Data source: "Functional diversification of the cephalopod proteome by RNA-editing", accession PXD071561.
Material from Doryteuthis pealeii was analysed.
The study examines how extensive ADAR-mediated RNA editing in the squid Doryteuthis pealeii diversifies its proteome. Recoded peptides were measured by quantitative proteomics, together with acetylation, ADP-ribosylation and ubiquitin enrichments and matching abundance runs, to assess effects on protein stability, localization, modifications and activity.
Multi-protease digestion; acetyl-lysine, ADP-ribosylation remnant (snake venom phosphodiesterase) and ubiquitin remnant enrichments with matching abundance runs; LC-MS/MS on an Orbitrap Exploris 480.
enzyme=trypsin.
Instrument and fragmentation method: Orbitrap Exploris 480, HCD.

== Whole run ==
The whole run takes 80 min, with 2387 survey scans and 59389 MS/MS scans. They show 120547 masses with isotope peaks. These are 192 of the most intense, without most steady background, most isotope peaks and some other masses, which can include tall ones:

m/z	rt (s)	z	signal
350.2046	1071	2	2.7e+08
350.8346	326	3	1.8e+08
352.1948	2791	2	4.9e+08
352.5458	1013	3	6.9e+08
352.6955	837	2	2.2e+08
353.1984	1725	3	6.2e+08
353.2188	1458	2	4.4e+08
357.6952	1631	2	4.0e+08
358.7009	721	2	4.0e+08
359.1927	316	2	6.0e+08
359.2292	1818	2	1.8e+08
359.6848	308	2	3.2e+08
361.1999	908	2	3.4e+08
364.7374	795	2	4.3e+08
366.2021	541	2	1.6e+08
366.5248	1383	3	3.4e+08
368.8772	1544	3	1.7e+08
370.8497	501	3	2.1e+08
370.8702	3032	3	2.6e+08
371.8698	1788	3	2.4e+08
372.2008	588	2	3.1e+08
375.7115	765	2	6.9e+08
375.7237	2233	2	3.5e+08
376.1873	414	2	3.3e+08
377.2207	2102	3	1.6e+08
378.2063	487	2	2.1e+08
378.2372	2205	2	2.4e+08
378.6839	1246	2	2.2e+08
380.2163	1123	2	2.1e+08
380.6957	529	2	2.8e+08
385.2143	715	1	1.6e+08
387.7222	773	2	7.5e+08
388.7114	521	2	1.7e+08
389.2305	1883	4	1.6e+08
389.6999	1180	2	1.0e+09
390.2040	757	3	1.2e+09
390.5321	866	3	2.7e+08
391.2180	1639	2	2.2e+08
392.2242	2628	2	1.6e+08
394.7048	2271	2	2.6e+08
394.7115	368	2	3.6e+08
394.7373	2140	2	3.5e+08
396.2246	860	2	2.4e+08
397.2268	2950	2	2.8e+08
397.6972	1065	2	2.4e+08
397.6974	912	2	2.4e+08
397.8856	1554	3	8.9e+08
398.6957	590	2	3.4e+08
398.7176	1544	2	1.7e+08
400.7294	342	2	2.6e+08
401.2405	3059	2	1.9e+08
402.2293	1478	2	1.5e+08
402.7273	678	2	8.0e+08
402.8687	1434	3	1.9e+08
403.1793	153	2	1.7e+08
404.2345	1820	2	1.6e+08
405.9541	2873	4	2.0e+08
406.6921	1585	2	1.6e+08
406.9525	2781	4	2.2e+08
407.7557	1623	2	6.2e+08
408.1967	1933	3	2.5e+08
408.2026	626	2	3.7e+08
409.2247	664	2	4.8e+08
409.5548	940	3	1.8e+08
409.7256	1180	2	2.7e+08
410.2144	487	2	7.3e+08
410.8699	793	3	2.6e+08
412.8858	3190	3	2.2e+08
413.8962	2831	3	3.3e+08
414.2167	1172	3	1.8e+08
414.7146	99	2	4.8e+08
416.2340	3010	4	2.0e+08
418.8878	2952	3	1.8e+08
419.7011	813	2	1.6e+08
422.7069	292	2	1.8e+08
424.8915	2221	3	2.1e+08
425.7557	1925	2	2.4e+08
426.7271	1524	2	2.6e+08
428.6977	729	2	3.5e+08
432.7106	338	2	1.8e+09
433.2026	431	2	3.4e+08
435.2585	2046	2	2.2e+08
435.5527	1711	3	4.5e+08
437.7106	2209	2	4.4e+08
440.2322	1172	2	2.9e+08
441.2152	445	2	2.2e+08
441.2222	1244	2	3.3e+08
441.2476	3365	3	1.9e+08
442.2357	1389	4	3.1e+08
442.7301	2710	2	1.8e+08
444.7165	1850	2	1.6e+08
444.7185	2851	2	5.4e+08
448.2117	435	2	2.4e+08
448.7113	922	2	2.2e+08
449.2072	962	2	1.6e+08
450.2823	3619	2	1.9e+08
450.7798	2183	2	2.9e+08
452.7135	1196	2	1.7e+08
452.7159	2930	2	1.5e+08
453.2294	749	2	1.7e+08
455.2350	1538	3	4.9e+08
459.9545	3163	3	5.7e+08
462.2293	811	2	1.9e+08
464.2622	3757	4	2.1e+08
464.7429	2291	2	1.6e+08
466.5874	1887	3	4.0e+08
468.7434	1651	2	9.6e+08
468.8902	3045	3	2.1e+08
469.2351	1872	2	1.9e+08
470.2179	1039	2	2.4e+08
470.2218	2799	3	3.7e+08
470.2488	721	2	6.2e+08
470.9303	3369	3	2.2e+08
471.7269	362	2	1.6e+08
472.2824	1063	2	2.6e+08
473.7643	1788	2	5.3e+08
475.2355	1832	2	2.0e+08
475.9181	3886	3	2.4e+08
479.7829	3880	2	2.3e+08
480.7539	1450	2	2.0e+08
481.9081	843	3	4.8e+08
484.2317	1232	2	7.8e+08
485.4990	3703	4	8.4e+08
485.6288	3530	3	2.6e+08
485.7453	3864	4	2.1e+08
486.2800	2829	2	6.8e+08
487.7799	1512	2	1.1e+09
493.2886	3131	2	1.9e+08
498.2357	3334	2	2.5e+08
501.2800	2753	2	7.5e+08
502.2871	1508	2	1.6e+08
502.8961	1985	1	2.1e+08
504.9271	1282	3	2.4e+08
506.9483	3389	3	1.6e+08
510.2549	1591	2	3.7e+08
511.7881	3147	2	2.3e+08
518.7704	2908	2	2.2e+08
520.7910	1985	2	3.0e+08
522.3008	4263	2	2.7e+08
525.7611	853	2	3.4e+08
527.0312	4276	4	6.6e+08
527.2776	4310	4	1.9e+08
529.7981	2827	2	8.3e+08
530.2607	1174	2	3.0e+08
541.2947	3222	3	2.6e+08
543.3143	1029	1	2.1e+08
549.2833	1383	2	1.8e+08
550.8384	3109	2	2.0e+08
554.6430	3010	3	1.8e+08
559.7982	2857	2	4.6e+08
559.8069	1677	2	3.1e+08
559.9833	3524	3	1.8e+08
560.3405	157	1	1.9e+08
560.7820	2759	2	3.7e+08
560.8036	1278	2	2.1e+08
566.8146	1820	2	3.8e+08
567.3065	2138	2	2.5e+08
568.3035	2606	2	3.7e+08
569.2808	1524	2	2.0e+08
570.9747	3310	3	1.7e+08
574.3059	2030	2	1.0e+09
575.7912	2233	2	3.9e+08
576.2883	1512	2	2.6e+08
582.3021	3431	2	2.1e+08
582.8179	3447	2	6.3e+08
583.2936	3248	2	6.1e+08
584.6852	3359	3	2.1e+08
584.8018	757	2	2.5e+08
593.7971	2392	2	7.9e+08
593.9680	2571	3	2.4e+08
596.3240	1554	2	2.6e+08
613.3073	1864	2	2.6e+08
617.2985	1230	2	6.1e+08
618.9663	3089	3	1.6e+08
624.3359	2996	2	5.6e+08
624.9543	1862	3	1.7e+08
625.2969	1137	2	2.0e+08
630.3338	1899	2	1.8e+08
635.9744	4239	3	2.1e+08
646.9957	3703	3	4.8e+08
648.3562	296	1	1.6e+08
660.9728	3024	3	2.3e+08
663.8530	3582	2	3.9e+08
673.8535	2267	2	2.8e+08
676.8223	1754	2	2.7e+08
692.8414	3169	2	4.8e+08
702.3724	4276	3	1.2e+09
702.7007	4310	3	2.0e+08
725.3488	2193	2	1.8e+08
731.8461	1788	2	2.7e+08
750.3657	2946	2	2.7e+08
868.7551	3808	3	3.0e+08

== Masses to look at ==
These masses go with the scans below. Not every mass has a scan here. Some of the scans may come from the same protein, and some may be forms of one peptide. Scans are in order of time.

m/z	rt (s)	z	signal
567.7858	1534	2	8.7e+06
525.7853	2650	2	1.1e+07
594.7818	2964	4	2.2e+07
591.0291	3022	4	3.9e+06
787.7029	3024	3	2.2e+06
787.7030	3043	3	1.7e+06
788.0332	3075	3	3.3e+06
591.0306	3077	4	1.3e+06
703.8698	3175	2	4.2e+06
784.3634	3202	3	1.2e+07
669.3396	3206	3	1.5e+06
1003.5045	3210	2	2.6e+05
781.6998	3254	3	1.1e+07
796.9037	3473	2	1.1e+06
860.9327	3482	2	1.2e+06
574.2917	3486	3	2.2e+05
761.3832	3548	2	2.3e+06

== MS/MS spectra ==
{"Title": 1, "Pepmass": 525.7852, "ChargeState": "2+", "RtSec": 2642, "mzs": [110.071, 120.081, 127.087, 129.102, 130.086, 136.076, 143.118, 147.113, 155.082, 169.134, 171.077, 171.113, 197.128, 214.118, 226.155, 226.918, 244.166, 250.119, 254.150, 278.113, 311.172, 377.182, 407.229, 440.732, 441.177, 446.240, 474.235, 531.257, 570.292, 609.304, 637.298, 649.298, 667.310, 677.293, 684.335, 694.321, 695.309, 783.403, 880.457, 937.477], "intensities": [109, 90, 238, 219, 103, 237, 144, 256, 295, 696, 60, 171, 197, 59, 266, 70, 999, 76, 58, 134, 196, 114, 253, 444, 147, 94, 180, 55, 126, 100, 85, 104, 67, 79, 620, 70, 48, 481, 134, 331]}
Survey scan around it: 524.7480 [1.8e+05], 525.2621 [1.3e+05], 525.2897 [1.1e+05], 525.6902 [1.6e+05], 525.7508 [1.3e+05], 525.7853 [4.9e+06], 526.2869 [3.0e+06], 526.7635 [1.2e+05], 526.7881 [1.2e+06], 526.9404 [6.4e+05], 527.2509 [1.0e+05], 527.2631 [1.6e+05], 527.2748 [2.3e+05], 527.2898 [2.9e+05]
Best match: LGPVNYYPK, very strong
Identified fragments:
147.113	y1
244.166	y2
407.229	y3
570.292	y4
684.335	y5
783.403	y6
880.457	y7
440.732	y7++
937.477	y8
171.113	b2
129.102	y1-H2O
130.086	y1-NH3
226.155	y2-H2O
667.310	y5-NH3
143.118	a2
127.087	internal GP-CO
155.082	internal GP
169.134	internal PV-CO
197.128	internal PV
214.118	internal VN
250.119	internal NY-CO
254.150	internal GPV
278.113	internal NY
311.172	internal PVN
377.182	internal VNY
441.177	internal NYY
474.235	internal PVNY
637.298	internal PVNYY
136.076	imm Y

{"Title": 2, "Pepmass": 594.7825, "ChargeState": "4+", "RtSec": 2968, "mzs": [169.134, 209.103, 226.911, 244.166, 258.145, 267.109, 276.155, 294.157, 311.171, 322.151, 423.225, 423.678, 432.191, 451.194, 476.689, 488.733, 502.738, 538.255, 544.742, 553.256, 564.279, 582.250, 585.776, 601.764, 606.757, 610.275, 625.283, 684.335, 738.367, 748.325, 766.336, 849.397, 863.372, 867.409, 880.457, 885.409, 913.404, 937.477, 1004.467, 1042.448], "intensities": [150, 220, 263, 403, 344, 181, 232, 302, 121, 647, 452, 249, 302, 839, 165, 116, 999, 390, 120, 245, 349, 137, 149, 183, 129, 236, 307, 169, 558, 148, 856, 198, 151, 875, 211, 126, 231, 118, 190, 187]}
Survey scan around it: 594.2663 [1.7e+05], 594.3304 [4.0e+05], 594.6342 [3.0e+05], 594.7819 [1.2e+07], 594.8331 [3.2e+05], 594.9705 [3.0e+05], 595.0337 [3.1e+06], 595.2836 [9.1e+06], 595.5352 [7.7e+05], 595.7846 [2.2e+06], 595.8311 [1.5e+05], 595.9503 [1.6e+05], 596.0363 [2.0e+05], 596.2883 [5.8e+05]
Best match: C(+57.02)H(+15.99)GERQADIENLGPVNYYPK, very weak
Identified fragments:
244.166	y2
684.335	y5
880.457	y7
937.477	y8
606.757	b10++
476.689	b8-H2O++

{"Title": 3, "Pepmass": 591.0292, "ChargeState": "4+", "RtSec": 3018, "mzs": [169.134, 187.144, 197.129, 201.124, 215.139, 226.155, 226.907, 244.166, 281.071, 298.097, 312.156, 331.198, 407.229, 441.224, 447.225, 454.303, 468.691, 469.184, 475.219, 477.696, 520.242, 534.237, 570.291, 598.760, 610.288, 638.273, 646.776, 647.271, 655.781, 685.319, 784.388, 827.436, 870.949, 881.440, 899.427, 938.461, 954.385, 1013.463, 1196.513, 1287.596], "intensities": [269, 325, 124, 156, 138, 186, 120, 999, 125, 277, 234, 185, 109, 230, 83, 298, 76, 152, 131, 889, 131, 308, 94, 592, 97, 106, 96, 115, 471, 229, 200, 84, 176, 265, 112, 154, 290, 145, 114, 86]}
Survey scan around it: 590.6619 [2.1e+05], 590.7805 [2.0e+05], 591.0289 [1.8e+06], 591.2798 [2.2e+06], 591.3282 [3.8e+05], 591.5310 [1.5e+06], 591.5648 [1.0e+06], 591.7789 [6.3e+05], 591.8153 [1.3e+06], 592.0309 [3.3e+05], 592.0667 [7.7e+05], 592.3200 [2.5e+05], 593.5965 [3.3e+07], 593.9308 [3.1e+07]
Relative to scan 1, the neutral mass is about 1310.53 Da heavier. Recurring here: that scan's y2, y3 and y4.
Best match: C(+57.02)HGERQADIENLGPVN(+0.98)YYPK, very strong
Identified fragments:
244.166	y2
407.229	y3
570.291	y4
685.319	y5
784.388	y6
881.440	y7
441.224	y7++
938.461	y8
298.097	b2
954.385	b8
477.696	b8++
534.237	b9++
1196.513	b10
598.760	b10++
655.781	b11++
475.219	b12+++
226.155	y2-H2O
468.691	b8-H2O++
469.184	b8-NH3++
646.776	b11-H2O++
647.271	b11-NH3++
169.134	internal PV-CO
197.129	internal PV
312.156	internal PVN(+0.98)

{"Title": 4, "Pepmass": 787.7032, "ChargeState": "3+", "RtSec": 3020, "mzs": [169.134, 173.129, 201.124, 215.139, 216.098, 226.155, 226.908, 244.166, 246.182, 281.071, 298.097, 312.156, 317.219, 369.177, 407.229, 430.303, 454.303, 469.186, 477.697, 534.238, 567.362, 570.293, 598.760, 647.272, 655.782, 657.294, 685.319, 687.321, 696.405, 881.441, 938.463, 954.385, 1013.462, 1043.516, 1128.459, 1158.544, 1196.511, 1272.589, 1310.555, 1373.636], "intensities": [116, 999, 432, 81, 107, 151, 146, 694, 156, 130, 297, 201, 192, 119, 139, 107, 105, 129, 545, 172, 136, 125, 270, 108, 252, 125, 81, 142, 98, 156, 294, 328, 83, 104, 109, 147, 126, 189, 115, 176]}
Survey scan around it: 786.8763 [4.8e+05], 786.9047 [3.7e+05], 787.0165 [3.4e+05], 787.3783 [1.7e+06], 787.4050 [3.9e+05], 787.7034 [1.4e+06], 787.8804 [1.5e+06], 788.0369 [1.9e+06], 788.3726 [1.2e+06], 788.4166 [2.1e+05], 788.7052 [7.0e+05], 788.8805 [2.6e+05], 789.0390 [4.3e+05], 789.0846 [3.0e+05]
The same neutral mass as scan 3, at another charge and at about the same time. Shared peaks include that scan's b10++, b11++, y2, y3, y4, y5, y7 and y8.
Best match: C(+57.02)HGERQADIENLGPVN(+0.98)YYPK, very strong
Identified fragments:
244.166	y2
407.229	y3
570.293	y4
685.319	y5
881.441	y7
938.463	y8
298.097	b2
954.385	b8
477.697	b8++
534.238	b9++
1196.511	b10
598.760	b10++
1310.555	b11
655.782	b11++
226.155	y2-H2O
469.186	b8-NH3++
647.272	b11-NH3++
312.156	internal PVN(+0.98)
369.177	internal GPVN(+0.98)

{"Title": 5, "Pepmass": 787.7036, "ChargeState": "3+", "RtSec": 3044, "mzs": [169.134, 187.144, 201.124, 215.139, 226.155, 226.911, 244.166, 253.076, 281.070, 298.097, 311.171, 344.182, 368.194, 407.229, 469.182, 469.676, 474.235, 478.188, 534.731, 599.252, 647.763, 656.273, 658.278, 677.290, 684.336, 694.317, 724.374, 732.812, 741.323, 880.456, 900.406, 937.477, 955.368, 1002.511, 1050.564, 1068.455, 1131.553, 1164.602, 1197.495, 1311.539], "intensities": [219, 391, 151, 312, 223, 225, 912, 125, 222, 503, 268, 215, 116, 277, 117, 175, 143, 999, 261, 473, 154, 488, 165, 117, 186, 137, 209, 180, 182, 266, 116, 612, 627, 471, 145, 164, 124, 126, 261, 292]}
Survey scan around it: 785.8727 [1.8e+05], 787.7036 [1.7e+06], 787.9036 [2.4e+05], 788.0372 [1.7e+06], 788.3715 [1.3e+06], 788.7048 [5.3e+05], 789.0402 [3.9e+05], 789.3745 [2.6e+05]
The same precursor as scan 4 and at about the same time. A modification may sit on another residue here, which would move the fragments between the two sites. The peaks in common include that scan's b2, y2 and y3.
Best match: C(+57.02)HGERQ(+0.98)ADIENLGPVNYYPK, strong
Identified fragments:
244.166	y2
407.229	y3
684.336	y5
880.456	y7
937.477	y8
1050.564	y9
1164.602	y10
298.097	b2
955.368	b8
478.188	b8++
1068.455	b9
534.731	b9++
1197.495	b10
599.252	b10++
1311.539	b11
656.273	b11++
741.323	b13++
226.155	y2-H2O
469.182	b8-H2O++
469.676	b8-NH3++
647.763	b11-NH3++
732.812	b13-NH3++
311.171	internal PVN
368.194	internal GPVN
474.235	internal PVNY

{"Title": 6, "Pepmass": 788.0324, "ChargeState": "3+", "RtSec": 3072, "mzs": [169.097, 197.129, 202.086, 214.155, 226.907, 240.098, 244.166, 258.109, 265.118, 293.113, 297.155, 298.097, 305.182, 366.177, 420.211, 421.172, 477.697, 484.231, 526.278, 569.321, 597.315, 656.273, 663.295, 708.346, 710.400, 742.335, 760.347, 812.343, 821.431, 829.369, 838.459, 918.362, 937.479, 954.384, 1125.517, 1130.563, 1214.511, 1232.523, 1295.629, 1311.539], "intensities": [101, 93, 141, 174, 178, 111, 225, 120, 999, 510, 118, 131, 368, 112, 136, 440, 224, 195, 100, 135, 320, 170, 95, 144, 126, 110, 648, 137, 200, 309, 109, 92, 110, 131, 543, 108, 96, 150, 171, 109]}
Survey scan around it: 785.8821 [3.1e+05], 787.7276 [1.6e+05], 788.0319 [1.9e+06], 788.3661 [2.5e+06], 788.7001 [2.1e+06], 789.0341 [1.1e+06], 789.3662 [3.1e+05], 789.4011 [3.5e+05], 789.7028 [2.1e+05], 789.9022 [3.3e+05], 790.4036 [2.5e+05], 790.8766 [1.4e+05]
Against scan 5, this peptide measures about 0.99 Da heavier. The peaks in common include scan 5's b2, b11, b11++ and y2.
Best match: C(+57.02)HGERQADIEN(+0.98)LGPVN(+0.98)YYPK, weak; alternatively C(+57.02)HGERQADIEN(+0.98)LGPVNYYPK as its M+1 isotope, very weak
Either deamidation, or the instrument picked a heavier isotope.
Identified fragments, taking the likeliest candidate:
244.166	y2
526.278	y9++
298.097	b2
954.384	b8
477.697	b8++
1311.539	b11
656.273	b11++

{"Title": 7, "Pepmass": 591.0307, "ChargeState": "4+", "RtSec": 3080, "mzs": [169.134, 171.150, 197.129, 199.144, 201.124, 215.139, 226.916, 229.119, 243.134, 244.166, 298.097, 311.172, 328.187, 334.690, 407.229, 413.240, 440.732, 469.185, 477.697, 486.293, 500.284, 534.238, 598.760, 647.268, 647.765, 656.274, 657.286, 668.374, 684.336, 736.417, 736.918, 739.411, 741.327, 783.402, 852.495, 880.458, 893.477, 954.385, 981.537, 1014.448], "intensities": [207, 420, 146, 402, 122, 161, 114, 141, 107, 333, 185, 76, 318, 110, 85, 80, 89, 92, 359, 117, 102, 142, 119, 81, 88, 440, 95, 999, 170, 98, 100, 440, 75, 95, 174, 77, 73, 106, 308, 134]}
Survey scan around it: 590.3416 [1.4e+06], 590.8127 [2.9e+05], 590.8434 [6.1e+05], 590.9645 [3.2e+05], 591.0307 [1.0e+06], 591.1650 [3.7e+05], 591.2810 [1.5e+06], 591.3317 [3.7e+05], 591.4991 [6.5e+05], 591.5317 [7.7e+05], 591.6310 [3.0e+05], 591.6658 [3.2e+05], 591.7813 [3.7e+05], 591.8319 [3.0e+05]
The same neutral mass as scan 5, at another charge. A modification may sit on another residue here, which would move the fragments between the two sites. The peaks in common include that scan's b2, b11++, b13++, y2, y3, y5 and y7.
Best match: C(+57.02)HGERQADIEN(+0.98)LGPVNYYPK, very strong
Identified fragments:
244.166	y2
407.229	y3
684.336	y5
783.402	y6
880.458	y7
440.732	y7++
298.097	b2
954.385	b8
477.697	b8++
534.238	b9++
598.760	b10++
656.274	b11++
741.327	b13++
469.185	b8-NH3++
647.268	b11-H2O++
647.765	b11-NH3++
311.172	internal PVN

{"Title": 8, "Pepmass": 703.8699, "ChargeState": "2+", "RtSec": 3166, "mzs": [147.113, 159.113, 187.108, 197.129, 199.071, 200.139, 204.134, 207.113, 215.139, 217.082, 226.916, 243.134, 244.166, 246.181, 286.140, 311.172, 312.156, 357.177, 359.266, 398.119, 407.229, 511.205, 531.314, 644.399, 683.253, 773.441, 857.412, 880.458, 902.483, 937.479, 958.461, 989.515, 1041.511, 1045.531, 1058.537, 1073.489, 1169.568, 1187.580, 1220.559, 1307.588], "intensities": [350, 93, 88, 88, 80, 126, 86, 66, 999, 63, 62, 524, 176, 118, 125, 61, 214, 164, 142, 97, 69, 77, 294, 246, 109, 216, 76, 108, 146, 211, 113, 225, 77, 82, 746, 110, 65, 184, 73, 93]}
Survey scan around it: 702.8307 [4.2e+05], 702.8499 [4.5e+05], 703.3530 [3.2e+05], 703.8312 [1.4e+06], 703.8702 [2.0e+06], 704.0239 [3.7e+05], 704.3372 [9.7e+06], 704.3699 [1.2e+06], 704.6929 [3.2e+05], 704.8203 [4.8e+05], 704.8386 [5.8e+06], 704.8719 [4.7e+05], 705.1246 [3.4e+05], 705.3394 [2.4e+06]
Relative to scan 1, the neutral mass is about 356.17 Da heavier. Shared peaks include scan 1's y1, y2, y3, y7 and y8.
Best match: IENLGPVNYYPK, very strong
Identified fragments:
147.113	y1
244.166	y2
407.229	y3
880.458	y7
937.479	y8
243.134	b2
357.177	b3
215.139	a2
311.172	internal PVN

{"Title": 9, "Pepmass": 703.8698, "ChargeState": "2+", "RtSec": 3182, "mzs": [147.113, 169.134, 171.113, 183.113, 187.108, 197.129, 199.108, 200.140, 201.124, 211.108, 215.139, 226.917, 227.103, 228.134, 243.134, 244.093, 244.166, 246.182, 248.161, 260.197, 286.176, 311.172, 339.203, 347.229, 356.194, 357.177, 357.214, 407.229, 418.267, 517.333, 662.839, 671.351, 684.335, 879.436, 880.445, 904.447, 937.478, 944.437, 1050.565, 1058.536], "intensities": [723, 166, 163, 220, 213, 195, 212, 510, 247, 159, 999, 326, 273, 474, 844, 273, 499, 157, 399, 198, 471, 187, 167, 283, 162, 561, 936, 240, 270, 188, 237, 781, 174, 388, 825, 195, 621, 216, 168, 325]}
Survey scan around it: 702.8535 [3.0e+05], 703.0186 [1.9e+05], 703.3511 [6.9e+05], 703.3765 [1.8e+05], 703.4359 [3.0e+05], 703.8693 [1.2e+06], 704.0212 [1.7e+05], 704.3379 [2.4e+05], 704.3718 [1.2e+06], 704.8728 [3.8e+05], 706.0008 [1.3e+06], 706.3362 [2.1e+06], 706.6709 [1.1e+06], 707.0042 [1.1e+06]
Same precursor as scan 8 and at about the same time. Shared peaks include scan 8's b2, b3, y1, y2, y3 and y8.
Best match: IENLGPVNYYPK, very strong
Identified fragments:
147.113	y1
244.166	y2
407.229	y3
684.335	y5
937.478	y8
1050.565	y9
243.134	b2
357.177	b3
215.139	a2
311.172	internal PVN

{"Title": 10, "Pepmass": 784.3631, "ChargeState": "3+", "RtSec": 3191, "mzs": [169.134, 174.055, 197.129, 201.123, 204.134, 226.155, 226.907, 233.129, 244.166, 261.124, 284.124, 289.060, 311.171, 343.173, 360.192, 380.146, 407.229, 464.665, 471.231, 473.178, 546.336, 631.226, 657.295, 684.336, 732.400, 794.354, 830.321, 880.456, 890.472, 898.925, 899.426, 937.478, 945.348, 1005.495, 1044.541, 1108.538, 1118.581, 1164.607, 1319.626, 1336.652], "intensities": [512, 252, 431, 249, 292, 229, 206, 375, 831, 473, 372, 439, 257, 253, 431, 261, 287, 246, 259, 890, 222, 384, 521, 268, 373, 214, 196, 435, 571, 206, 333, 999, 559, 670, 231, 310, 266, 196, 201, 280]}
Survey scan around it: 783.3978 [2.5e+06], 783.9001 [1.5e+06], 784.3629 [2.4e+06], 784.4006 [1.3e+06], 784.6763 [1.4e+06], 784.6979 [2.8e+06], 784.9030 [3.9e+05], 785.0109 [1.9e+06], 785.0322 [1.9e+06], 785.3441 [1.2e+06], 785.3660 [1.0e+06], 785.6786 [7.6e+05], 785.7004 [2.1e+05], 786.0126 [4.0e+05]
Compared with scan 5, the neutral mass is about 10.02 Da lighter. The peaks in common include scan 5's y2, y3, y5, y7, y8 and y10. Moved by the same mass, divided by the ion's charge: scan 5's b8 to 945.348, b8++ to 473.178.
Best match: C(+47.98)HGERQADIENLGPVNYYPK, strong
Identified fragments:
244.166	y2
407.229	y3
684.336	y5
880.456	y7
937.478	y8
1164.607	y10
289.060	b2
631.226	b5
380.146	b6++
830.321	b7
945.348	b8
473.178	b8++
226.155	y2-H2O
464.665	b8-NH3++
311.171	internal PVN
343.173	internal GER
471.231	internal GERQ

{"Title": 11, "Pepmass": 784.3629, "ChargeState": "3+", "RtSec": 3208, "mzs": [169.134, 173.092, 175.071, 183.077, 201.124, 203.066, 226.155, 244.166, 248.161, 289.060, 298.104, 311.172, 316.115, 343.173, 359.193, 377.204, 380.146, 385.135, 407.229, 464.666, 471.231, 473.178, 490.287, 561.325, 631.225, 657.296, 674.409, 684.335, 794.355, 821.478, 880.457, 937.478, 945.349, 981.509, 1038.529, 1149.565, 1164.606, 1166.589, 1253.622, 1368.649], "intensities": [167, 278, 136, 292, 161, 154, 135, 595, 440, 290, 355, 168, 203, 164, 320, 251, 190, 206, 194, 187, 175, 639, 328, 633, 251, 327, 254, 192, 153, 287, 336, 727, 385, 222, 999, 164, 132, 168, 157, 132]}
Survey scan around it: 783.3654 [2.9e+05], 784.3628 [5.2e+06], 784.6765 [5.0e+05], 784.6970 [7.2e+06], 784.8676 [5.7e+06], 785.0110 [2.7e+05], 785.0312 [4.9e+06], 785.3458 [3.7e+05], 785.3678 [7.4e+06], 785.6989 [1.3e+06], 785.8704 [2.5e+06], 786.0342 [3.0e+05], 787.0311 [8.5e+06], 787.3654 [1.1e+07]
The same precursor as scan 10 and at about the same time. Recurring here: that scan's b8, b8++, y2, y3, y5, y7, y8 and y10.
Best match: C(+47.98)HGERQADIENLGPVNYYPK, strong
Identified fragments:
244.166	y2
407.229	y3
684.335	y5
880.457	y7
937.478	y8
1164.606	y10
289.060	b2
631.225	b5
316.115	b5++
380.146	b6++
945.349	b8
473.178	b8++
226.155	y2-H2O
464.666	b8-NH3++
311.172	internal PVN
343.173	internal GER
471.231	internal GERQ

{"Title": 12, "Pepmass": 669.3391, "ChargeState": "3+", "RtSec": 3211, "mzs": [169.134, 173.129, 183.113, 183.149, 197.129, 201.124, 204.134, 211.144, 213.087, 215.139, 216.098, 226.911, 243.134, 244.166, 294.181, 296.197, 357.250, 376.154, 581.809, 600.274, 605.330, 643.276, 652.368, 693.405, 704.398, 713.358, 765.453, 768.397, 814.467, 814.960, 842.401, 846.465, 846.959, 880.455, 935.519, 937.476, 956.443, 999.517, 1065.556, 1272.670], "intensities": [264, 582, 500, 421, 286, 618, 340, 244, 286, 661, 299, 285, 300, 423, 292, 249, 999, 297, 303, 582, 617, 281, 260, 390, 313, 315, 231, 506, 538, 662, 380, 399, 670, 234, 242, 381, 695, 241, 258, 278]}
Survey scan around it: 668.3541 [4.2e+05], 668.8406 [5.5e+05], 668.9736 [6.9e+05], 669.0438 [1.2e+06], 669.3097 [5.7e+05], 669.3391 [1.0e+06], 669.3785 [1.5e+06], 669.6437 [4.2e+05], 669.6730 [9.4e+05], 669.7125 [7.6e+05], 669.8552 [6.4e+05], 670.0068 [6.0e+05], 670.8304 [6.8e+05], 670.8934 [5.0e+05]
Against scan 8, the neutral mass is about 599.27 Da heavier. Recurring here: scan 8's y2, y7 and y8. Moved by the same mass: that scan's b2 to 842.401 (b7 here), b3 to 956.443 (b8 here).
Best match: ERQADIENLGPVNYYPK, strong
Identified fragments:
244.166	y2
880.455	y7
937.476	y8
600.274	b5
713.358	b6
842.401	b7
956.443	b8

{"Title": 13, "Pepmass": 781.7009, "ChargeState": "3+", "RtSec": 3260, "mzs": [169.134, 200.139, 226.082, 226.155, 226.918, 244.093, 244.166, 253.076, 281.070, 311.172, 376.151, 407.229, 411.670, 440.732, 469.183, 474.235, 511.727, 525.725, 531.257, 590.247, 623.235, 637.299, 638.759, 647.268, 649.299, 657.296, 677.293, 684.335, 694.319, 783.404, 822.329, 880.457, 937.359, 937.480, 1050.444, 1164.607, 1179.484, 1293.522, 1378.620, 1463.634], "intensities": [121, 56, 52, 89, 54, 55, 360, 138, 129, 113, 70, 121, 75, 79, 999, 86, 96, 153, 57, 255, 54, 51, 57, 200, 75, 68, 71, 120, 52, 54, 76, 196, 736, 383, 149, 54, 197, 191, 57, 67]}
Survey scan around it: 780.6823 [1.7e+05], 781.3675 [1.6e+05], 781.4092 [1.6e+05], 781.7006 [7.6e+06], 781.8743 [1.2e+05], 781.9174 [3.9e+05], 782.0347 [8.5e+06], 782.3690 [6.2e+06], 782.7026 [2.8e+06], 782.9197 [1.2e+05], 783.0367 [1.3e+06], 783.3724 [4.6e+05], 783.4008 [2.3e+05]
Compared with scan 11, this peptide measures about 7.99 Da lighter. Recurring here: that scan's y2, y3, y5, y7, y8 and y10. Shifted by that mass, divided by the ion's charge: that scan's b2 to 281.070, b5 to 623.235, b6++ to 376.151, b8 to 937.359, b8++ to 469.183.
Best match: C(+39.99)HGERQADIENLGPVNYYPK, moderate
Identified fragments:
244.166	y2
407.229	y3
684.335	y5
783.404	y6
880.457	y7
440.732	y7++
937.480	y8
1164.607	y10
281.070	b2
623.235	b5
376.151	b6++
822.329	b7
411.670	b7++
937.359	b8
469.183	b8++
1050.444	b9
525.725	b9++
1179.484	b10
590.247	b10++
1293.522	b11
647.268	b11++
1463.634	b13
226.155	y2-H2O
638.759	b11-NH3++
253.076	a2
226.082	internal EN-H2O
244.093	internal EN
311.172	internal PVN
474.235	internal PVNY
637.299	internal PVNYY

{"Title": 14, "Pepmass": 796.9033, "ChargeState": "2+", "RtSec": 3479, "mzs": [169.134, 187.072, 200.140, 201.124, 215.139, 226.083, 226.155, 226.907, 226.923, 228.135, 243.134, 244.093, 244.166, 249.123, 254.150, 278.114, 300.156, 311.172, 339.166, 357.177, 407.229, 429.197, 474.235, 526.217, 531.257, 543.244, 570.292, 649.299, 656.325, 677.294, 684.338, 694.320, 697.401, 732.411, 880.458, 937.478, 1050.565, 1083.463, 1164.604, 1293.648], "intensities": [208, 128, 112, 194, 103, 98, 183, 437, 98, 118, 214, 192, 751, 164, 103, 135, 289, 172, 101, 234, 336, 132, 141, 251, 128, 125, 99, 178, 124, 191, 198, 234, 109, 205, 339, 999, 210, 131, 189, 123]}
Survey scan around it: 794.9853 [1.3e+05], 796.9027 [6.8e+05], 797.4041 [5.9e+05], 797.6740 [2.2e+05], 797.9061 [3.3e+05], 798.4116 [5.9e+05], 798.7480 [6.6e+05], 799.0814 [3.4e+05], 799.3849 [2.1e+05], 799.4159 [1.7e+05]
Relative to scan 8, the neutral mass is about 186.07 Da heavier. The peaks in common include that scan's y2, y3, y7 and y8. Moved by the same mass: scan 8's b2 to 429.197 (b4 here), b3 to 543.244 (b5 here).
Best match: ADIENLGPVNYYPK, very strong
Identified fragments:
244.166	y2
407.229	y3
570.292	y4
684.338	y5
880.458	y7
937.478	y8
1050.565	y9
1164.604	y10
1293.648	y11
187.072	b2
300.156	b3
429.197	b4
543.244	b5
656.325	b6
226.155	y2-H2O
526.217	b5-NH3
200.140	internal NL-CO
215.139	internal IE-CO
226.083	internal EN-H2O
228.135	internal NL
243.134	internal IE
244.093	internal EN
254.150	internal GPV
278.114	internal NY
311.172	internal PVN
339.166	internal IEN-H2O
357.177	internal IEN
474.235	internal PVNY

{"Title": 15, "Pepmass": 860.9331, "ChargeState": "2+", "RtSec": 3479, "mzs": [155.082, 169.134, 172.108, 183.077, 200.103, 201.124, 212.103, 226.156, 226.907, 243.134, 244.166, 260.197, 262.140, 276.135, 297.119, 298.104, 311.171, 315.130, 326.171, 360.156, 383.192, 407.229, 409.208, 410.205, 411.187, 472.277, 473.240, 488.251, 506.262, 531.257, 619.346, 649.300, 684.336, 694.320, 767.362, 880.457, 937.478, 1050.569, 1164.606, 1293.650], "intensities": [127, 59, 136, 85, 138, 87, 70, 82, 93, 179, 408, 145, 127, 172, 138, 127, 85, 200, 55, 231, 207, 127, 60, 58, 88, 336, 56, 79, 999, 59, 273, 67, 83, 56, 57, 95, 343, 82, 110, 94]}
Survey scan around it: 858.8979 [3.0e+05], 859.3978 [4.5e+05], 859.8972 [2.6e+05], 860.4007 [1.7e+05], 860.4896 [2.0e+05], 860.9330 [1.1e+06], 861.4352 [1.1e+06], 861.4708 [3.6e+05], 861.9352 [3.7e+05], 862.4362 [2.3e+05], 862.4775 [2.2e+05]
Compared with scan 14, the neutral mass is about 128.06 Da heavier. The peaks in common include scan 14's y2, y3, y5, y7, y8, y9, y10 and y11. Shifted by that mass: scan 14's b2 to 315.130 (b3 here).
Best match: QADIENLGPVNYYPK, very strong
Identified fragments:
244.166	y2
407.229	y3
684.336	y5
880.457	y7
937.478	y8
1050.569	y9
1164.606	y10
1293.650	y11
200.103	b2
315.130	b3
226.156	y2-H2O
183.077	b2-NH3
297.119	b3-H2O
298.104	b3-NH3
410.205	b4-H2O
411.187	b4-NH3
767.362	b7-NH3
172.108	a2
311.171	internal PVN

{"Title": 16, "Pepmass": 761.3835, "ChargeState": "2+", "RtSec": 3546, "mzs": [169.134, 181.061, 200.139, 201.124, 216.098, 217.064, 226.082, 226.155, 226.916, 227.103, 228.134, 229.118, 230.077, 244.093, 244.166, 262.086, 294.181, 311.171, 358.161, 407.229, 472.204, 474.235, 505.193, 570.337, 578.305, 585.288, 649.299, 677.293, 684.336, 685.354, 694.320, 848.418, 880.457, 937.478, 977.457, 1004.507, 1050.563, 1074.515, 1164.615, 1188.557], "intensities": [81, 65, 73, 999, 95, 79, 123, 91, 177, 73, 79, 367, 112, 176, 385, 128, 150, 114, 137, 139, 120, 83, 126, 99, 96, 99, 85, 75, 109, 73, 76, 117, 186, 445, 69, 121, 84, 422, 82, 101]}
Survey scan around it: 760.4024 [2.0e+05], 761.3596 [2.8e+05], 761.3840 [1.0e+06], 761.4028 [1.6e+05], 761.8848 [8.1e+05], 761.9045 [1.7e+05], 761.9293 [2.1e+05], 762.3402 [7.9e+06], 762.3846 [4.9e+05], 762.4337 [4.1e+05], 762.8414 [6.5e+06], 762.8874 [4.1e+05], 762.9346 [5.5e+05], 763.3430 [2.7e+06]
Relative to scan 14, this peptide measures about 71.04 Da lighter. Recurring here: scan 14's y2, y3, y5, y7, y8, y9 and y10. Shifted by that mass: scan 14's b3 to 229.118 (b2 here), b4 to 358.161 (b3 here), b5 to 472.204 (b4 here), b6 to 585.288 (b5 here).
Best match: DIENLGPVNYYPK, very strong
Identified fragments:
244.166	y2
407.229	y3
684.336	y5
880.457	y7
937.478	y8
1050.563	y9
1164.615	y10
229.118	b2
358.161	b3
472.204	b4
585.288	b5
226.155	y2-H2O
201.124	a2
200.139	internal NL-CO
216.098	internal EN-CO
226.082	internal EN-H2O
228.134	internal NL
244.093	internal EN
311.171	internal PVN
474.235	internal PVNY

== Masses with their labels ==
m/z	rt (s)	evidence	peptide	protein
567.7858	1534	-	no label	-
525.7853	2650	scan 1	LGPVNYYPK	Na+/K+ ATPase beta subunit (A4LAB0)
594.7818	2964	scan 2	C(+57.02)H(+15.99)GERQADIENLGPVNYYPK (only a guess)	Na+/K+ ATPase beta subunit (A4LAB0), if the peptide is right
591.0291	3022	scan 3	C(+57.02)HGERQADIENLGPVN(+0.98)YYPK	Na+/K+ ATPase beta subunit (A4LAB0)
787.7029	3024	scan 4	C(+57.02)HGERQADIENLGPVN(+0.98)YYPK	Na+/K+ ATPase beta subunit (A4LAB0)
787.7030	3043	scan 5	C(+57.02)HGERQ(+0.98)ADIENLGPVNYYPK	Na+/K+ ATPase beta subunit (A4LAB0)
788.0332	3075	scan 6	C(+57.02)HGERQADIEN(+0.98)LGPVN(+0.98)YYPK (uncertain)	Na+/K+ ATPase beta subunit (A4LAB0), if the peptide is right
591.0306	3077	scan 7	C(+57.02)HGERQADIEN(+0.98)LGPVNYYPK	Na+/K+ ATPase beta subunit (A4LAB0)
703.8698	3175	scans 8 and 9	IENLGPVNYYPK	Na+/K+ ATPase beta subunit (A4LAB0)
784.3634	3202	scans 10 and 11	C(+47.98)HGERQADIENLGPVNYYPK	Na+/K+ ATPase beta subunit (A4LAB0)
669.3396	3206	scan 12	ERQADIENLGPVNYYPK	Na+/K+ ATPase beta subunit (A4LAB0)
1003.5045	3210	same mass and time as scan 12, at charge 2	ERQADIENLGPVNYYPK	Na+/K+ ATPase beta subunit (A4LAB0)
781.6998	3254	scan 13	C(+39.99)HGERQADIENLGPVNYYPK (uncertain)	Na+/K+ ATPase beta subunit (A4LAB0), if the peptide is right
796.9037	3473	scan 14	ADIENLGPVNYYPK	Na+/K+ ATPase beta subunit (A4LAB0)
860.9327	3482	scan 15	QADIENLGPVNYYPK	Na+/K+ ATPase beta subunit (A4LAB0)
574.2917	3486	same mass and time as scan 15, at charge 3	QADIENLGPVNYYPK	Na+/K+ ATPase beta subunit (A4LAB0)
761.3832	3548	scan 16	DIENLGPVNYYPK	Na+/K+ ATPase beta subunit (A4LAB0)

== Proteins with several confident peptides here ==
- Scans 1, 3, 4, 5, 7, 8, 9, 10, 11, 12, 14, 15 and 16: 7 peptides of Na+/K+ ATPase beta subunit (A4LAB0, Doryteuthis pealeii). These scans cover residues 219-238 of its 301 residues. Scans 2, 6 and 13 may belong here too.